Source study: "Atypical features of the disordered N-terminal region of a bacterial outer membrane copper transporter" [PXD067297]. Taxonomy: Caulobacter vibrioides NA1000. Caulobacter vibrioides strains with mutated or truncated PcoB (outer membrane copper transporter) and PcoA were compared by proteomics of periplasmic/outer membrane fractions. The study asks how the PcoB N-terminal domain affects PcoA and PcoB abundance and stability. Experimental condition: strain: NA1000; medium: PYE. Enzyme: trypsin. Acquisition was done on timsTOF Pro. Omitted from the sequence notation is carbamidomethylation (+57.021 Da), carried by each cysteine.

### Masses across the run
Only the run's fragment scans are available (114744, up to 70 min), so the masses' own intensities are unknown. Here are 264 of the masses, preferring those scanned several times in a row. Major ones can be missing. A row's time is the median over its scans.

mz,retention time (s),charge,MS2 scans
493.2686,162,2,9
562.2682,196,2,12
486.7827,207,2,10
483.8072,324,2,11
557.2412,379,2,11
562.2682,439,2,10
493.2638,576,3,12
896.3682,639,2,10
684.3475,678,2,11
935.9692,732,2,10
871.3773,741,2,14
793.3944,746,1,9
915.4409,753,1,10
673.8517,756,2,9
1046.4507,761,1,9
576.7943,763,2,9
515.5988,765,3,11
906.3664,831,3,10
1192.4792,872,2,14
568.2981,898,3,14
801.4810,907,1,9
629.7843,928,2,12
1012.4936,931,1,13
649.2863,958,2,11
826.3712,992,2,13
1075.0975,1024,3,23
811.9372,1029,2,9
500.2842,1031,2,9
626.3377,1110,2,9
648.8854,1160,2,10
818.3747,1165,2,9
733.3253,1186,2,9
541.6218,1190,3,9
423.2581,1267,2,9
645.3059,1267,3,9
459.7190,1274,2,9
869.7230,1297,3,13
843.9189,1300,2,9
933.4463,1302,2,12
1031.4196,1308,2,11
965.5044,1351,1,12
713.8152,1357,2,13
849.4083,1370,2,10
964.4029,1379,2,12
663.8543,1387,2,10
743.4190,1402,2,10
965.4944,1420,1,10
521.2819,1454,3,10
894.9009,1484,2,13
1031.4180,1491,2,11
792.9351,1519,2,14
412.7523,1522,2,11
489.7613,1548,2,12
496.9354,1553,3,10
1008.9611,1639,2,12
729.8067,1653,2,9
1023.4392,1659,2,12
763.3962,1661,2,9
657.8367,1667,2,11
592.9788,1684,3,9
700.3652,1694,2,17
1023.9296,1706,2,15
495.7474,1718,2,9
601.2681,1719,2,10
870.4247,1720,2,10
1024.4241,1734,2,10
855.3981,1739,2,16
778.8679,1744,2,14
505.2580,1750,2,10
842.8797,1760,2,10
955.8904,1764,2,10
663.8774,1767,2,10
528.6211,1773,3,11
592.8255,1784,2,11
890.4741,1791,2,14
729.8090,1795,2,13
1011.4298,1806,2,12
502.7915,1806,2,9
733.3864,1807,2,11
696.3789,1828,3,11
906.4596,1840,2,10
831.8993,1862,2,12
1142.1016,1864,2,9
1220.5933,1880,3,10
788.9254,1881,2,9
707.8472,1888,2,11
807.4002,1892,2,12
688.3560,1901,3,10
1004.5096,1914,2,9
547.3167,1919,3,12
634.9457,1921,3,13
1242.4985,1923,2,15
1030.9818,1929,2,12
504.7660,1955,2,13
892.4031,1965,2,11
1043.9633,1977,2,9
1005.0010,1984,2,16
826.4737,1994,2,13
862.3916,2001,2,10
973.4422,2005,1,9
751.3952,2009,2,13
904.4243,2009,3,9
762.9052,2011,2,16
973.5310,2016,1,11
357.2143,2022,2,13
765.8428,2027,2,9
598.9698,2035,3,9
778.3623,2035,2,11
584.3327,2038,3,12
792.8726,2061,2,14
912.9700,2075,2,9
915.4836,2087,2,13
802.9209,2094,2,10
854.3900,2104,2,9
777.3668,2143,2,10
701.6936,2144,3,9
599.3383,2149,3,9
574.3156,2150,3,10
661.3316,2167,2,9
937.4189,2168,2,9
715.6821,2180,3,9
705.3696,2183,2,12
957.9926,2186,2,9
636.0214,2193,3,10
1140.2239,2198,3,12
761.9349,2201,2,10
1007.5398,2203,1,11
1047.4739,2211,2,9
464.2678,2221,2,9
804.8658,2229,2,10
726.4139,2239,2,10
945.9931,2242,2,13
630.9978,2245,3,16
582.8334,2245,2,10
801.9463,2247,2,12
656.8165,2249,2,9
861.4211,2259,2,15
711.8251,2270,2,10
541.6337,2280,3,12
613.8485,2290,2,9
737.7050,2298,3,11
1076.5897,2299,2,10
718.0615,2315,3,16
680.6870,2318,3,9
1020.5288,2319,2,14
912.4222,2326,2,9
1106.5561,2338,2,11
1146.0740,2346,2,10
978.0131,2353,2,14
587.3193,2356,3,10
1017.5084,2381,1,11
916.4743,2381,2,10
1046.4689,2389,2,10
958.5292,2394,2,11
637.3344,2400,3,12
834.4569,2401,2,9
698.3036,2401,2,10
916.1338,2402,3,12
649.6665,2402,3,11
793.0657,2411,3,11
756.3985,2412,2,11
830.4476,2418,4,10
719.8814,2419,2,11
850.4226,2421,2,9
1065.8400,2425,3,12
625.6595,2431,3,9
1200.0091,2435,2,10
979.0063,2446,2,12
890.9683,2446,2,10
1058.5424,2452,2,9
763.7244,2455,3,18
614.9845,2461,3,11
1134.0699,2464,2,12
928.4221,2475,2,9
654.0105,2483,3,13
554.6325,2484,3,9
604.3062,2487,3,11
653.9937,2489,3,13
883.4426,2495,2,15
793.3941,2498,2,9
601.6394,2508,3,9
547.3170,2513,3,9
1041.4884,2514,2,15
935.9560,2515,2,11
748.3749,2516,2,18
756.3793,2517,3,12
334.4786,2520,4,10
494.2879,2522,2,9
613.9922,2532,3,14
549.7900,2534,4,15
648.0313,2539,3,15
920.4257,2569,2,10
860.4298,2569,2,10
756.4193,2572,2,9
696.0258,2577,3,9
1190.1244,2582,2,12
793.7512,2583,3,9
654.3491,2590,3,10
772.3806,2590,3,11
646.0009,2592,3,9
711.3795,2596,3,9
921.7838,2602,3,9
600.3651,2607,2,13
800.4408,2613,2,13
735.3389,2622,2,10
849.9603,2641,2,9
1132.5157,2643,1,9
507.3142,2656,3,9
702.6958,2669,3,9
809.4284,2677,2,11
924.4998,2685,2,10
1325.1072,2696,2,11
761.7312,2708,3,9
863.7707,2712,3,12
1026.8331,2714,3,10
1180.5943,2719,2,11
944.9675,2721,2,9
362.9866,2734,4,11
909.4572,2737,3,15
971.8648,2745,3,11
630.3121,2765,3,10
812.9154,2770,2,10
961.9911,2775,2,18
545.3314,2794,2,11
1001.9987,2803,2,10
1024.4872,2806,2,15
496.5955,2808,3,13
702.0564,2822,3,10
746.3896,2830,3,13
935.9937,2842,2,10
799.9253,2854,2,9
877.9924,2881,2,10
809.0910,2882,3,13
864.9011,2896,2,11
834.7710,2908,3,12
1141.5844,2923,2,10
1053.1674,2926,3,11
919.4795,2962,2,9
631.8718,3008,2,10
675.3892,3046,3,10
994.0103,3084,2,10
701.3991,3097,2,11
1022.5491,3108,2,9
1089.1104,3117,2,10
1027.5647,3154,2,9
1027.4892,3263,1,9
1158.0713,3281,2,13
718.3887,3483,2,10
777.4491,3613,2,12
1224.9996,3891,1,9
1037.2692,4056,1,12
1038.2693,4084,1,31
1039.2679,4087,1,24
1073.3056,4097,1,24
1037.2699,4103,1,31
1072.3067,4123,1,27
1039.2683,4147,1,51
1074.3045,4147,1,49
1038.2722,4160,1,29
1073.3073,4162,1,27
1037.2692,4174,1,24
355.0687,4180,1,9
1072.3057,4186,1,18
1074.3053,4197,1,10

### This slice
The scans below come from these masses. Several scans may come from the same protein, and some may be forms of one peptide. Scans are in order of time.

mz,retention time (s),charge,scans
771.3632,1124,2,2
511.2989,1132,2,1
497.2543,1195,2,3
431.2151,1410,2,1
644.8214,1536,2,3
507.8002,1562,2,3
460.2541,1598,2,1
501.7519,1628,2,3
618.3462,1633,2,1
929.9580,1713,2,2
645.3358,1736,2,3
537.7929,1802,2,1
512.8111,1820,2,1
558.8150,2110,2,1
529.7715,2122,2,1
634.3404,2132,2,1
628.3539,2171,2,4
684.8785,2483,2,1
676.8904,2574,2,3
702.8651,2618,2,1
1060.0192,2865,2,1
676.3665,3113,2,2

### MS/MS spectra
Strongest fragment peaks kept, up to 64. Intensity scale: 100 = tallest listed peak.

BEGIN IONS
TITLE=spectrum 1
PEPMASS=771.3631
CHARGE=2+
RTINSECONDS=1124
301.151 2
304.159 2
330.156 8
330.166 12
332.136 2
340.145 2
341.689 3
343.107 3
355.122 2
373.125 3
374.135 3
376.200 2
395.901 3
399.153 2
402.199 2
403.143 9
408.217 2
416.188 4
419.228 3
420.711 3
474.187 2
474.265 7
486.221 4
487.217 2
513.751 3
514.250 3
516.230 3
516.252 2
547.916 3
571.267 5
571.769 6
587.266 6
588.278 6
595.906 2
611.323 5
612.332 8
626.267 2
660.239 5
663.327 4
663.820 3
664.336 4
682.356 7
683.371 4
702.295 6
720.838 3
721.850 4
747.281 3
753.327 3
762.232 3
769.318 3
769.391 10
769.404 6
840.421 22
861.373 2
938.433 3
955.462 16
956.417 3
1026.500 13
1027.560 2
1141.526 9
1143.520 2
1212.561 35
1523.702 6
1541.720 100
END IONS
Possible identities:
1. TDIADADASAHVAER | 0.99
From: tRNA modification GTPase MnmE (mnmE, B8GW34)
Fragment annotation:
304.159,y2
330.166,b3
376.200,y7-H2O^2
474.265,y4
513.751,y10^2
514.250,y10^2 iso1
516.230,b5
571.267,y11^2
571.769,y11^2 iso1
587.266,b6
611.323,y5
663.327,y13^2
682.356,y6
702.295,b7
720.838,y14^2
769.391,y7
840.421,y8
938.433,y9-NH3
955.462,y9
1026.500,y10
1141.526,y11
1212.561,y12
1541.720,p

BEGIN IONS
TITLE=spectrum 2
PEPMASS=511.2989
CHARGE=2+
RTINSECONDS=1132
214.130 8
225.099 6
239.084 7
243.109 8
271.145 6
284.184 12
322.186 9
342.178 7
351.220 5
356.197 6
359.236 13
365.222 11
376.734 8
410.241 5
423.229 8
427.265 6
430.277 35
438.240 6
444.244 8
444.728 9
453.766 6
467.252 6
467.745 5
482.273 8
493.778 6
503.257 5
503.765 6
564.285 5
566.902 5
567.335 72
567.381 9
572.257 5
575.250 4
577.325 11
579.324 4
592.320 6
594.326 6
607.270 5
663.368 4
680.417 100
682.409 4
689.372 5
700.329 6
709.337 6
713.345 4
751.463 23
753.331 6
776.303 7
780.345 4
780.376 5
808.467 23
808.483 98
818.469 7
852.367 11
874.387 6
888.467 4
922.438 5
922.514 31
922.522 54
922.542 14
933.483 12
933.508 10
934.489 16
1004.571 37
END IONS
Possible identities:
1. VNGALHALAR | 0.99
From: DUF2332 domain-containing protein (CA606_18750, A0A290MQE1)
Fragment annotation:
243.109,internal NGA
271.145,b3
322.186,internal ALH
342.178,b4
359.236,y3
430.277,y4
438.240,b5-NH3
567.335,y5
592.320,b6
663.368,b7
680.417,y6
751.463,y7
808.483,y8
922.522,y9

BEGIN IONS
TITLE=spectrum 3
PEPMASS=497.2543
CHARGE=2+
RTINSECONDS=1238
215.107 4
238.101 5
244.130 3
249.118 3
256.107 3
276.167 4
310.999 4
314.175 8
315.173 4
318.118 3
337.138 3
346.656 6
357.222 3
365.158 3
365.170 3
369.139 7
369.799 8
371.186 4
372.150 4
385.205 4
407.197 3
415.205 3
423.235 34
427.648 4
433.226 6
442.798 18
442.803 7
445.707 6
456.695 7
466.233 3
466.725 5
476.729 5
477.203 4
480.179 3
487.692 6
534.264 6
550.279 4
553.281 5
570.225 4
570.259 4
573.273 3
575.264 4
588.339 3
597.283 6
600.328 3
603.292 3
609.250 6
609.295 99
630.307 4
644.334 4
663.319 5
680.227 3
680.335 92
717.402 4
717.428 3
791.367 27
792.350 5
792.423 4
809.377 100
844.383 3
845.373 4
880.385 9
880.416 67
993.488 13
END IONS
Possible identities:
1. LAEAGEFTR | 0.99
From: tRNA modification GTPase MnmE (mnmE, B8GW34)
Fragment annotation:
276.167,y2
314.175,b3
385.205,b4
423.235,y3
534.264,y4-H2O
609.295,y5
680.335,y6
791.367,y7-H2O
792.350,y7-NH3
809.377,y7
880.416,y8

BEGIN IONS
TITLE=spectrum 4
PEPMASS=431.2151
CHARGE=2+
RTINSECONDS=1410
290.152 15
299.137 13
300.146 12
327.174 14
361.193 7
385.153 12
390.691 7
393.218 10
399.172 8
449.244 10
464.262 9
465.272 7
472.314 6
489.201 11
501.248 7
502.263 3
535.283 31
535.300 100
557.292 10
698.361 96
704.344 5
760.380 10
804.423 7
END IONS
Possible identities:
1. YYAAFAR | 0.99
From: Chaperone protein dnaK (CCNA_01543, A0A0H3C6X4)
Fragment annotation:
290.152,internal AAF
299.137,a2
393.218,y3
464.262,y4
535.300,y5
698.361,y6

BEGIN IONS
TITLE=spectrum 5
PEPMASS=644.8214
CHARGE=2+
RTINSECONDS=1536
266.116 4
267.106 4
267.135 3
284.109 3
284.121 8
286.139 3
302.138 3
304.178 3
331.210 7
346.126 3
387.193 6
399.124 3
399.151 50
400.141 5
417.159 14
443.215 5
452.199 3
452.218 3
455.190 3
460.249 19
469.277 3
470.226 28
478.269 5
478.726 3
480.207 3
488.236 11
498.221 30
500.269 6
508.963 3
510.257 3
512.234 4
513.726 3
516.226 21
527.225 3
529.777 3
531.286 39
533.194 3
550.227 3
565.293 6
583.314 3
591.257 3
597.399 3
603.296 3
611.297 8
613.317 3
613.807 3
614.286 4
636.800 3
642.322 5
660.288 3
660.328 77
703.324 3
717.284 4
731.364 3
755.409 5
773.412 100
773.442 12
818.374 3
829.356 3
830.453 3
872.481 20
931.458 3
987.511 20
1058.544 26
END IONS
Possible identities:
1. ETADVIEAEGVR | 0.99
From: tRNA modification GTPase MnmE (mnmE, B8GW34)
Fragment annotation:
284.121,b3-H2O
286.139,internal ADV
302.138,b3
331.210,y3
399.151,b4-H2O
417.159,b4
443.215,internal IEAE
460.249,y4
488.236,a5
498.221,b5-H2O
516.226,b5
529.777,y10^2
531.286,y5
611.297,b6-H2O
642.322,y6-H2O
660.328,y6
755.409,y7-H2O
773.412,y7
872.481,y8
987.511,y9
1058.544,y10

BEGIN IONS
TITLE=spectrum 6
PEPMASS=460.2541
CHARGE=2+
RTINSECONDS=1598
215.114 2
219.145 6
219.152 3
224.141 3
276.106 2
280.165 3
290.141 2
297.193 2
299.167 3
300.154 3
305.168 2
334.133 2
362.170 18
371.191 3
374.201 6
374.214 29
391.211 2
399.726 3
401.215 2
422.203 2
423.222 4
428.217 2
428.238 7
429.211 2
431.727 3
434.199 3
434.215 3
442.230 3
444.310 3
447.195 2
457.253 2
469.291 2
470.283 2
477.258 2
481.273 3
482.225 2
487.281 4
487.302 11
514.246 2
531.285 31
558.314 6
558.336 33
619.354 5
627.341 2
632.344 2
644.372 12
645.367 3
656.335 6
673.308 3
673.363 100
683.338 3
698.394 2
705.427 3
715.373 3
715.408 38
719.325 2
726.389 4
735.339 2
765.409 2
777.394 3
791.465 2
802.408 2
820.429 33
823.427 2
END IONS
Possible identities:
1. VFDAIAAGR | 0.99
From: GntR-family transcriptional regulator (CCNA_01487, A0A0H3C875)
Fragment annotation:
215.114,y2-NH3
300.154,internal DAI
362.170,b3
371.191,internal DAIA
374.214,y4
487.302,y5
558.336,y6
656.335,y7-NH3
673.363,y7
820.429,y8

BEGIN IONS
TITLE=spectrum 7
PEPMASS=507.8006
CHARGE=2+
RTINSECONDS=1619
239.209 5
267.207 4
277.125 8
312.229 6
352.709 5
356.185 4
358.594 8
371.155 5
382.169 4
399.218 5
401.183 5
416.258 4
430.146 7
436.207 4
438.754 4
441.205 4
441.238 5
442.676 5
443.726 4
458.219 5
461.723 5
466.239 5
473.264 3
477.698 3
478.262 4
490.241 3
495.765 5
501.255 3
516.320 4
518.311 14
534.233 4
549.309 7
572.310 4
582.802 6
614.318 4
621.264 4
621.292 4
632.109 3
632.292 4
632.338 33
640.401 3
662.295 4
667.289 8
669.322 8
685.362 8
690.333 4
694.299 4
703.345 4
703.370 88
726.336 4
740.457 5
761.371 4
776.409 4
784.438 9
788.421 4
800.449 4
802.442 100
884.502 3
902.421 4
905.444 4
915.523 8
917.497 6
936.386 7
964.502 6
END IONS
Possible identities:
1. VLVADTAGIR | 0.99
From: tRNA modification GTPase MnmE (mnmE, B8GW34)
Fragment annotation:
312.229,b3
416.258,y4
614.318,y6-H2O
632.338,y6
685.362,y7-H2O
703.370,y7
784.438,y8-H2O
802.442,y8
915.523,y9

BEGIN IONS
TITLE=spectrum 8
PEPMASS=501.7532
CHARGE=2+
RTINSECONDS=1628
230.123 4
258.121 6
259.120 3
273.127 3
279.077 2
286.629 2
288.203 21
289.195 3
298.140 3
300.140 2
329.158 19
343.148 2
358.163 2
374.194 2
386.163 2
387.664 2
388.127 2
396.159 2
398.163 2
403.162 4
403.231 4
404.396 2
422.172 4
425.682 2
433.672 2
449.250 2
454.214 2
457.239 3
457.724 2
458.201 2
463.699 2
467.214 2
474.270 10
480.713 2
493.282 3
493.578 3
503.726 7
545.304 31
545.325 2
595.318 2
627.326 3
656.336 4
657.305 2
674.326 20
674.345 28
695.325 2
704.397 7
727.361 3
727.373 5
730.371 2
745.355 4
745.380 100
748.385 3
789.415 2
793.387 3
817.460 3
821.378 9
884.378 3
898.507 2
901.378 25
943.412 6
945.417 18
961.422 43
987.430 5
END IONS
Possible identities:
1. AWAEAADLR | 0.99
From: tRNA modification GTPase MnmE (mnmE, B8GW34)
Fragment annotation:
258.121,b2
288.203,y2
329.158,b3
403.231,y3
457.239,y4-NH3
457.724,y8-NH3^2
458.201,b4
474.270,y4
545.304,y5
656.336,y6-H2O
674.345,y6
727.373,y7-H2O
745.380,y7

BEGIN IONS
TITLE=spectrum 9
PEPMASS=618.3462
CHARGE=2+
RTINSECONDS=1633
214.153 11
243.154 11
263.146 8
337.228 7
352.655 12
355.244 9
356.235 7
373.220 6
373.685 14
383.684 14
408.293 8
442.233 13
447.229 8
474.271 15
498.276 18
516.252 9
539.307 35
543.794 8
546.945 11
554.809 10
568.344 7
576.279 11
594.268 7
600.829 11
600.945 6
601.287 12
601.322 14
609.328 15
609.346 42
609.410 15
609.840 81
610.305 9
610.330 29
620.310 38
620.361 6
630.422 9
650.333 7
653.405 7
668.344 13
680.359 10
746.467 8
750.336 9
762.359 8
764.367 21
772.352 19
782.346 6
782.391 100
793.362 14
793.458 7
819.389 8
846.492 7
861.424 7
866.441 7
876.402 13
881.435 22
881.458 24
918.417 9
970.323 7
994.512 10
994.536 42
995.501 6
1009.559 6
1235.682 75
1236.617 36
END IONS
Possible identities:
1. QLLVNELNHR | 0.99
From: histidine kinase (CCNA_02637, A0A0H3CB45)
Fragment annotation:
214.153,a2
337.228,b3-H2O
539.307,y4
568.344,b5
609.346,p-H2O^2
609.840,p-NH3^2
650.333,y5-H2O
668.344,y5
680.359,b6-NH3
764.367,y6-H2O
782.391,y6
881.458,y7
994.536,y8
1235.682,p

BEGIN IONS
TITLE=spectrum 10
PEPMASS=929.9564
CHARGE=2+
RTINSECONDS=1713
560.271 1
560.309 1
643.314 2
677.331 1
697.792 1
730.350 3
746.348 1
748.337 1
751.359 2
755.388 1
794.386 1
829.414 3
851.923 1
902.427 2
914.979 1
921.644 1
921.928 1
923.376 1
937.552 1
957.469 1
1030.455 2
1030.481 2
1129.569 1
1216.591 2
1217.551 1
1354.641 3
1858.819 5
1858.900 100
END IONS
Possible identities:
1. SALSFHSVQGVGEAANER | 0.90
From: Chaperone protein dnaK (CCNA_01543, A0A0H3C6X4)
Fragment annotation:
560.271,y5
643.314,b6
677.331,y13^2
730.350,b7
746.348,y7
794.386,y15^2
829.414,b8
902.427,y9
957.469,b9
1030.481,y10
1129.569,y11
1216.591,y12
1858.900,p

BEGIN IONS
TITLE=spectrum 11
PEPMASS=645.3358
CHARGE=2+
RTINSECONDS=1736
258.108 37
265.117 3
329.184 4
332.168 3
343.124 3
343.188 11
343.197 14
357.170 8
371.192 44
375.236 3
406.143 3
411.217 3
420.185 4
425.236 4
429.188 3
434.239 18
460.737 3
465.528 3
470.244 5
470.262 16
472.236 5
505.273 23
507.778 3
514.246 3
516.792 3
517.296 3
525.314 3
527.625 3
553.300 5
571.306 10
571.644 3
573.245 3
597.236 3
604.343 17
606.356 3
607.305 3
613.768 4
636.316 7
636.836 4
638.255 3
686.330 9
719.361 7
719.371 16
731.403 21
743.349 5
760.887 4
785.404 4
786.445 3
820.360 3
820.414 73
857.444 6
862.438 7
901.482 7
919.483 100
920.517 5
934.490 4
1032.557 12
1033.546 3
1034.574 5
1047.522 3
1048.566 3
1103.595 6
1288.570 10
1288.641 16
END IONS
Possible identities:
1. DAAIVTDVAGTTR | 0.99
From: tRNA modification GTPase MnmE (mnmE, B8GW34)
Fragment annotation:
258.108,b3
329.184,internal VAGT
343.197,a4
371.192,b4
434.239,y4
470.262,b5
505.273,y5
507.778,y10-H2O^2
516.792,y10^2
517.296,y10^2 iso1
553.300,b6-H2O
571.306,b6
604.343,y6
636.836,p-NH3^2
686.330,b7
719.371,y7
785.404,b8
820.414,y8
901.482,y9-H2O
919.483,y9
1032.557,y10
1103.595,y11
Further peaks fit a co-eluting peptide: LENAMGEAVISR (2+), giving y3 375.236, y7 731.403, y8 862.438, y10 1047.522

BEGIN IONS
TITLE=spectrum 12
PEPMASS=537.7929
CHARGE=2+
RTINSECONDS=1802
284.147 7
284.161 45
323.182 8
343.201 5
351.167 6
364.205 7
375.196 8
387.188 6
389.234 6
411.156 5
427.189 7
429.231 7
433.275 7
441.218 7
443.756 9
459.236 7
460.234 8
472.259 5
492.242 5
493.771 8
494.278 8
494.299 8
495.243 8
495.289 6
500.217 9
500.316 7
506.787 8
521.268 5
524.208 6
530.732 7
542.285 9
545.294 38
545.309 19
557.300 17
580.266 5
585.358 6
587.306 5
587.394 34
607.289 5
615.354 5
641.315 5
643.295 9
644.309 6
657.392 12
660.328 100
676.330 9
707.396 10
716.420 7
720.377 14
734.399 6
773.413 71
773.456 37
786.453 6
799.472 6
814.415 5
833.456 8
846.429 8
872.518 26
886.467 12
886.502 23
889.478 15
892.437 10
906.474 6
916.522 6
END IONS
Possible identities:
1. STLLN[Deamidated]GLAER | 0.99
From: tRNA modification GTPase MnmE (mnmE, B8GW34)
Fragment annotation:
284.161,b3-H2O
375.196,y3
443.756,y8^2
494.278,y9^2
545.309,y5
587.306,b6
643.295,y6-NH3
660.328,y6
773.413,y7
886.502,y8

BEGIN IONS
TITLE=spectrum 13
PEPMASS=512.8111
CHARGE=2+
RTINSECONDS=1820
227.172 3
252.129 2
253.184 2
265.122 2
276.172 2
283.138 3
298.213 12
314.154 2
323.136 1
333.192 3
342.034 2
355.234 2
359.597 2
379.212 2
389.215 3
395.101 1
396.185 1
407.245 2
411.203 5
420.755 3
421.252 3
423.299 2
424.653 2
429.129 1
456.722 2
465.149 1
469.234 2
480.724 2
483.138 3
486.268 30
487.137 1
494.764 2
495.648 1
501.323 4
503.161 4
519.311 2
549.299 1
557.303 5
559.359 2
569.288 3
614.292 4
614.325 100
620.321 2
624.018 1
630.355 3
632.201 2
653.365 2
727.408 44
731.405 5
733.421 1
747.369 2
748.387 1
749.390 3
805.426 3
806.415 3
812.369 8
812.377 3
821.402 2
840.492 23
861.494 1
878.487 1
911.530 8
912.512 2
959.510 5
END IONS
Possible identities:
1. IALIGAPNAGK | 0.99
From: tRNA modification GTPase MnmE (mnmE, B8GW34)
Fragment annotation:
283.138,internal APN
298.213,b3
355.234,internal ALIG
389.215,y4
420.755,y9^2
469.234,y5-NH3
486.268,y5
557.303,y6
614.325,y7
727.408,y8
733.421,b8-NH3
840.492,y9
911.530,y10

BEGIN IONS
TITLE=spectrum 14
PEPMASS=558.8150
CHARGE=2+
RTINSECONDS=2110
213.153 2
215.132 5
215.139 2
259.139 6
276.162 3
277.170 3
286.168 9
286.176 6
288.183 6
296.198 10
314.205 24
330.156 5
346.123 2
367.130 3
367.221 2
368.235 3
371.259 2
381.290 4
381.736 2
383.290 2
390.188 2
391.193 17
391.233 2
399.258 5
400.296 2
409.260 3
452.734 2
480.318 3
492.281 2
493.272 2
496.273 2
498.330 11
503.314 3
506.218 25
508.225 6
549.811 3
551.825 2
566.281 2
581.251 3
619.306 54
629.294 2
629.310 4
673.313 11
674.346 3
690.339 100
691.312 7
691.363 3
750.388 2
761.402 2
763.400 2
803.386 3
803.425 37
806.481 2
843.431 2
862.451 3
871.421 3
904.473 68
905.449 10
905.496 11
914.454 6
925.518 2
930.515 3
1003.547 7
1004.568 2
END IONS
Possible identities:
1. LVTLALDDTR | 0.99
From: GntR-family transcriptional regulator (CCNA_01487, A0A0H3C875)
Fragment annotation:
215.139,internal TL
259.139,y2-NH3
276.162,y2
286.176,internal TLA
296.198,b3-H2O
314.205,b3
391.193,y3
399.258,internal TLAL
452.734,y8^2
480.318,b5-H2O
493.272,y9-H2O^2
498.330,b5
506.218,y4
549.811,p-H2O^2
619.306,y5
673.313,y6-NH3
690.339,y6
803.425,y7
904.473,y8
1003.547,y9

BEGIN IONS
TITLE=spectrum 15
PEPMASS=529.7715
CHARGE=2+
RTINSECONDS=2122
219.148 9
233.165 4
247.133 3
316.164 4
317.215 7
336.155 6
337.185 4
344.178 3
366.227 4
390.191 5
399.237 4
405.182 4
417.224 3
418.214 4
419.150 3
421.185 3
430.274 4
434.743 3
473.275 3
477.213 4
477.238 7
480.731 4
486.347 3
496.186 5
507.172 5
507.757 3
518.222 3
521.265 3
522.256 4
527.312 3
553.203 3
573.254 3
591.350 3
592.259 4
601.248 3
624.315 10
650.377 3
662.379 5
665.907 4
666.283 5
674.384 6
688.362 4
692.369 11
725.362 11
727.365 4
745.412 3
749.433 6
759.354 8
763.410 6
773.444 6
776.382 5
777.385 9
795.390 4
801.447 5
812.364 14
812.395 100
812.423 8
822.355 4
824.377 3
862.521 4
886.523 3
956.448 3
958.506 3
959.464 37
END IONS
Possible identities:
1. VFSTFCIGK | 0.99
From: tRNA modification GTPase MnmE (mnmE, B8GW34)
Fragment annotation:
219.148,a2
316.164,b3-H2O
317.215,y3
336.155,internal FST
421.185,internal FCI
496.186,internal STFC
624.315,y5
725.362,y6
812.395,y7
959.464,y8

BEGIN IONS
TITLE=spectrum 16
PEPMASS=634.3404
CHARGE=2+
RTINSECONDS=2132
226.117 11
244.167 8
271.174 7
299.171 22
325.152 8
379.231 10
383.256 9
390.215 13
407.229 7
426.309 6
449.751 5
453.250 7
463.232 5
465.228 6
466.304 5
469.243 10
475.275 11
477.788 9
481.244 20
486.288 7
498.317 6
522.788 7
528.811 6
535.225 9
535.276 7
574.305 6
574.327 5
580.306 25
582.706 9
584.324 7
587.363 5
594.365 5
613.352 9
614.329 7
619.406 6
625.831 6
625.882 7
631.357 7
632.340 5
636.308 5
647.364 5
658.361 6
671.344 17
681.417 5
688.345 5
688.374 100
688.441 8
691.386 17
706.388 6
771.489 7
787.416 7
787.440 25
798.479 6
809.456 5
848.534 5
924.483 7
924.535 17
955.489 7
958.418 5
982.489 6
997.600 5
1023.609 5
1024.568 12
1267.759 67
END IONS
Possible identities:
1. [Gln->pyro-Glu]-QALGQVGGALSQR | 0.90
From: tRNA modification GTPase MnmE (mnmE, B8GW34)
Fragment annotation:
299.171,internal LGQ
390.215,y3
463.232,b5-H2O
481.244,b5
574.327,y5
580.306,b6
613.352,y6-H2O
614.329,y6-NH3
625.831,p-NH3^2
631.357,y6
671.344,y7-NH3
688.374,y7
787.440,y8
955.489,y10-NH3

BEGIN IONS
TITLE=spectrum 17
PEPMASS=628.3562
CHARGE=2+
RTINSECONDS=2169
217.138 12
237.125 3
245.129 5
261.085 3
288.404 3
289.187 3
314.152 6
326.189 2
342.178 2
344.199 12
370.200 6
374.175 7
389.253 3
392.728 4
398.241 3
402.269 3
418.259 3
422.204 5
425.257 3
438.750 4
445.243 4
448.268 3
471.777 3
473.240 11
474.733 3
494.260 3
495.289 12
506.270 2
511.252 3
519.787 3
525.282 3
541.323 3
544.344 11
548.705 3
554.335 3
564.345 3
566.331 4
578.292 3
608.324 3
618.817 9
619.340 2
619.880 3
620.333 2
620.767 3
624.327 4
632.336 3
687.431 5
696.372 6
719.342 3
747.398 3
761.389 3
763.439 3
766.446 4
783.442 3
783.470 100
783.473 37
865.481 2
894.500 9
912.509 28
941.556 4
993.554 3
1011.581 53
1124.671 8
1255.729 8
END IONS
Possible identities:
1. MIVEPAAAALAAK | 0.99
From: GntR-family transcriptional regulator (CCNA_01487, A0A0H3C875)
Fragment annotation:
217.138,a2
245.129,b2
289.187,y3
326.189,b3-H2O
344.199,b3
402.269,y4
473.240,b4
495.289,internal PAAAAL
544.344,y6
766.446,y9-NH3
783.473,y9
894.500,y10-H2O
912.509,y10
993.554,y11-H2O
1011.581,y11
1124.671,y12

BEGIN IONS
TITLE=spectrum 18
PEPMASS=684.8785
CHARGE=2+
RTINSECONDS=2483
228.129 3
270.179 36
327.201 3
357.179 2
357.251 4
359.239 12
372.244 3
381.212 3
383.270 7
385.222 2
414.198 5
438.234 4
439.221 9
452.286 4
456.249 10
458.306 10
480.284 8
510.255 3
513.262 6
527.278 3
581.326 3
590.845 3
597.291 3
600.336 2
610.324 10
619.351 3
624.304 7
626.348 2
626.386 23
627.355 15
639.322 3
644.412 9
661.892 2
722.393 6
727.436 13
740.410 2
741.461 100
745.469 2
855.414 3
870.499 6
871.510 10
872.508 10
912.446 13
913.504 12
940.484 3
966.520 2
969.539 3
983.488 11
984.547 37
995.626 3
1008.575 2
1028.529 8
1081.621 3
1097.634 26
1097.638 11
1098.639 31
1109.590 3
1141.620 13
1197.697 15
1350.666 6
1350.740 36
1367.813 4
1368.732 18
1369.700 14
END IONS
Possible identities:
1. QVLDWTPTAPLK | 0.99
From: dTDP-glucose 4,6-dehydratase (CCNA_01204, A0A0H3C7D3)
Fragment annotation:
357.251,y3
438.234,b4-H2O
439.221,b4-NH3
456.249,b4
624.304,b5-H2O
626.386,y6
727.436,y7
913.504,y8
1028.529,y9
1141.620,y10
Further peaks fit a co-eluting peptide: GIVLNEPSVVALR (2+), giving b3 270.179, y3 359.239, y4 458.306, b6 626.348, y6 644.412, y7 741.461, y8 870.499, y9 984.547, b10 1008.575, y10 1097.634

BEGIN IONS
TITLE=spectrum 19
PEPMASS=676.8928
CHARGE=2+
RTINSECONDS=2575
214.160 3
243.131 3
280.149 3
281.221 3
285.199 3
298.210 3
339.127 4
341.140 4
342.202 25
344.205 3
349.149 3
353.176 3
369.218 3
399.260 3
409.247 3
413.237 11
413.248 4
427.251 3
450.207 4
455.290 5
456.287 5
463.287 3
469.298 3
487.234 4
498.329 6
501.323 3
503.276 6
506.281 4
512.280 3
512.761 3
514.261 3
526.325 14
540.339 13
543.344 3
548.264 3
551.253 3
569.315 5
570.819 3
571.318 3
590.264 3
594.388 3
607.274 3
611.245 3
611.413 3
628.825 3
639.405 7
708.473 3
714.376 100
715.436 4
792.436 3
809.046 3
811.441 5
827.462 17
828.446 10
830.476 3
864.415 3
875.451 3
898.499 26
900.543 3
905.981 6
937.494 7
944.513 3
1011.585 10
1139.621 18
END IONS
Possible identities:
1. IVELALPNELGGK | 0.99
From: histidine kinase (CCNA_02637, A0A0H3CB45)
Fragment annotation:
342.202,b3
413.237,internal VELA
455.290,b4
498.329,a5
503.276,y5
526.325,b5
570.819,y11^2
571.318,y11^2 iso1
611.413,a6
639.405,b6
714.376,y7
827.462,y8
898.499,y9
1011.585,y10

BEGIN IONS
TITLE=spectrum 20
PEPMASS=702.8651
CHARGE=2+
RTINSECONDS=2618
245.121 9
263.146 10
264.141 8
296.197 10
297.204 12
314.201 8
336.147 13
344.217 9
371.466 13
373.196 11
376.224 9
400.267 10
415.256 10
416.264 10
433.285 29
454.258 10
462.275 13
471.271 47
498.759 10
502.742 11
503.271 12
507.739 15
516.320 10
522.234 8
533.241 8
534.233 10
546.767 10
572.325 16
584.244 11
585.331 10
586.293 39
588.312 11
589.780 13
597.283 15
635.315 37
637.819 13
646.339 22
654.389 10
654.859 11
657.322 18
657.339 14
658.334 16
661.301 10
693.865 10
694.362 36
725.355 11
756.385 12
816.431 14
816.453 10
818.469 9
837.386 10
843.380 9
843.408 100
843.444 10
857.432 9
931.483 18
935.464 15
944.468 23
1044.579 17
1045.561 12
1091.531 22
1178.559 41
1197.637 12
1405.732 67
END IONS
Possible identities:
1. LLSFTWADQPAR | 0.99
From: DUF2332 domain-containing protein (CA606_18750, A0A290MQE1)
Fragment annotation:
296.197,b3-H2O
314.201,b3
471.271,y4
522.234,internal SFTW
586.293,y5
589.780,y10^2
637.819,y11-NH3^2
657.339,y6
693.865,p-H2O^2
694.362,p-NH3^2
843.408,y7
944.468,y8
1091.531,y9
1178.559,y10

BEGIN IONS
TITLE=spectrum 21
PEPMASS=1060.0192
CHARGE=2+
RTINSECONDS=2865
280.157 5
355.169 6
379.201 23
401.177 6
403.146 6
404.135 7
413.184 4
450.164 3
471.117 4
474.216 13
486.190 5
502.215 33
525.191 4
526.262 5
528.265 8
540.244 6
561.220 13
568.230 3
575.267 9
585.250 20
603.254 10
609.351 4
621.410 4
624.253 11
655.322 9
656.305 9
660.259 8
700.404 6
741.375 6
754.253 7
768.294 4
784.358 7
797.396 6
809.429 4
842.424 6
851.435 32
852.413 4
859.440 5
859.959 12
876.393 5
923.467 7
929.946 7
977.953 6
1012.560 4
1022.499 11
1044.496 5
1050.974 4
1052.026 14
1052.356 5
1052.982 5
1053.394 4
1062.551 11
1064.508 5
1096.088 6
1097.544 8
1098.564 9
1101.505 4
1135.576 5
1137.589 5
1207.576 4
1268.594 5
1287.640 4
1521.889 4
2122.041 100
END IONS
Possible identities:
1. TGDEVTGPINLGNPVEFTMK | 0.99
From: dTDP-glucose 4,6-dehydratase (CCNA_01204, A0A0H3C7D3)
Fragment annotation:
379.201,y3
403.146,b4
474.216,a5
502.215,b5
526.262,y4
575.267,a6
585.250,b6-H2O
603.254,b6
655.322,y5
809.429,y15^2
851.435,y7
852.413,b9-H2O
923.467,y17^2
1022.499,y9
1097.544,b11
1135.576,y10
1268.594,b13

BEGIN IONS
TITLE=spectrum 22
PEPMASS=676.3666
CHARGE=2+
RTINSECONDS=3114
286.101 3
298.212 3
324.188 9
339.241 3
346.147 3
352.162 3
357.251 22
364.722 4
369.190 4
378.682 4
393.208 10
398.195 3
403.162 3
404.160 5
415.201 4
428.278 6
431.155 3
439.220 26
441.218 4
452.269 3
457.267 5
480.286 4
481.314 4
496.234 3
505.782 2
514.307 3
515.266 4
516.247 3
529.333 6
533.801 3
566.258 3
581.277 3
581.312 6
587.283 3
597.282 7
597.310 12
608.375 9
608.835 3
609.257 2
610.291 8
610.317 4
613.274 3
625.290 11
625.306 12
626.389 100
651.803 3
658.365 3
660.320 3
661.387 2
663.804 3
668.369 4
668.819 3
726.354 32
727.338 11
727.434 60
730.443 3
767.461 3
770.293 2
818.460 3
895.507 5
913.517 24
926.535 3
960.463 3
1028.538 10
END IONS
Compared with scan 18, the neutral mass is about 17.02 Da lighter. Recurring here: scan 18's y3, y6, y7, y8 and y9. Moved by the same mass: scan 18's b4 to 439.220.
Possible identities:
1. [Gln->pyro-Glu]-QVLDWTPTAPLK | 0.99
From: dTDP-glucose 4,6-dehydratase (CCNA_01204, A0A0H3C7D3)
Fragment annotation:
324.188,b3
339.241,y3-H2O
357.251,y3
403.162,internal DWT
415.201,internal LDW
439.220,b4
457.267,y8^2
480.286,internal PTAPL
516.247,internal LDWT
529.333,y5
608.375,y6-H2O
625.306,b5
626.389,y6
726.354,b6
727.434,y7
895.507,y8-H2O
913.517,y8
1028.538,y9

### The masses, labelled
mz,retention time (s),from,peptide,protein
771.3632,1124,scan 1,TDIADADASAHVAER,mnmE
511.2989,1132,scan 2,VNGALHALAR,DUF2332 domain-containing protein (A0A290MQE1)
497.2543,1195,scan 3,LAEAGEFTR,mnmE
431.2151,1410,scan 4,YYAAFAR,Chaperone protein dnaK (A0A0H3C6X4)
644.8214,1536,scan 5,ETADVIEAEGVR,mnmE
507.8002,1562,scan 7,VLVADTAGIR,mnmE
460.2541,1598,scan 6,VFDAIAAGR,GntR-family transcriptional regulator (A0A0H3C875)
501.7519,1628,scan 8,AWAEAADLR,mnmE
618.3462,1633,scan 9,QLLVNELNHR,histidine kinase (A0A0H3CB45)
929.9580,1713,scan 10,SALSFHSVQGVGEAANER,Chaperone protein dnaK (A0A0H3C6X4)
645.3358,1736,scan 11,DAAIVTDVAGTTR,mnmE
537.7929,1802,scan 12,STLLN[Deamidated]GLAER,mnmE
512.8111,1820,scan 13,IALIGAPNAGK,mnmE
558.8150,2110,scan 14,LVTLALDDTR,GntR-family transcriptional regulator (A0A0H3C875)
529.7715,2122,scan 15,VFSTFCIGK,mnmE
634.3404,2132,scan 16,[Gln->pyro-Glu]-QALGQVGGALSQR,mnmE
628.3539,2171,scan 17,MIVEPAAAALAAK,GntR-family transcriptional regulator (A0A0H3C875)
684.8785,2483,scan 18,QVLDWTPTAPLK,"dTDP-glucose 4,6-dehydratase (A0A0H3C7D3)"
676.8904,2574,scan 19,IVELALPNELGGK,histidine kinase (A0A0H3CB45)
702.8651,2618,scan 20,LLSFTWADQPAR,DUF2332 domain-containing protein (A0A290MQE1)
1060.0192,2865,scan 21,TGDEVTGPINLGNPVEFTMK,"dTDP-glucose 4,6-dehydratase (A0A0H3C7D3)"
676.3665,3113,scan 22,[Gln->pyro-Glu]-QVLDWTPTAPLK,"dTDP-glucose 4,6-dehydratase (A0A0H3C7D3)"

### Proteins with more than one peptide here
- Scans 1, 3, 5, 7, 8, 11, 12, 13, 15 and 16: 10 peptides of tRNA modification GTPase MnmE (mnmE, B8GW34). These scans cover residues 101-109, 139-151, 215-248, 262-283, 287-295, 325-339 and 438-446 of its 446 residues.
- Scans 2 and 20: 2 peptides of DUF2332 domain-containing protein (CA606_18750, A0A290MQE1). These scans cover residues 67-76 and 217-228 of its 355 residues.
- Scans 4 and 10: 2 peptides of Chaperone protein dnaK (CCNA_01543, A0A0H3C6X4). These scans cover residues 52-69 and 272-278 of its 446 residues.
- Scans 6, 14 and 17: 3 peptides of GntR-family transcriptional regulator (CCNA_01487, A0A0H3C875). These scans cover residues 121-133, 215-223 and 234-243 of its 248 residues.
- Scans 9 and 19: 2 peptides of histidine kinase (CCNA_02637, A0A0H3CB45). These scans cover residues 138-147 and 295-307 of its 338 residues.
- Scans 18, 21 and 22: 2 peptides of dTDP-glucose 4,6-dehydratase (CCNA_01204, A0A0H3C7D3). These scans cover residues 230-249 and 287-298 of its 315 residues.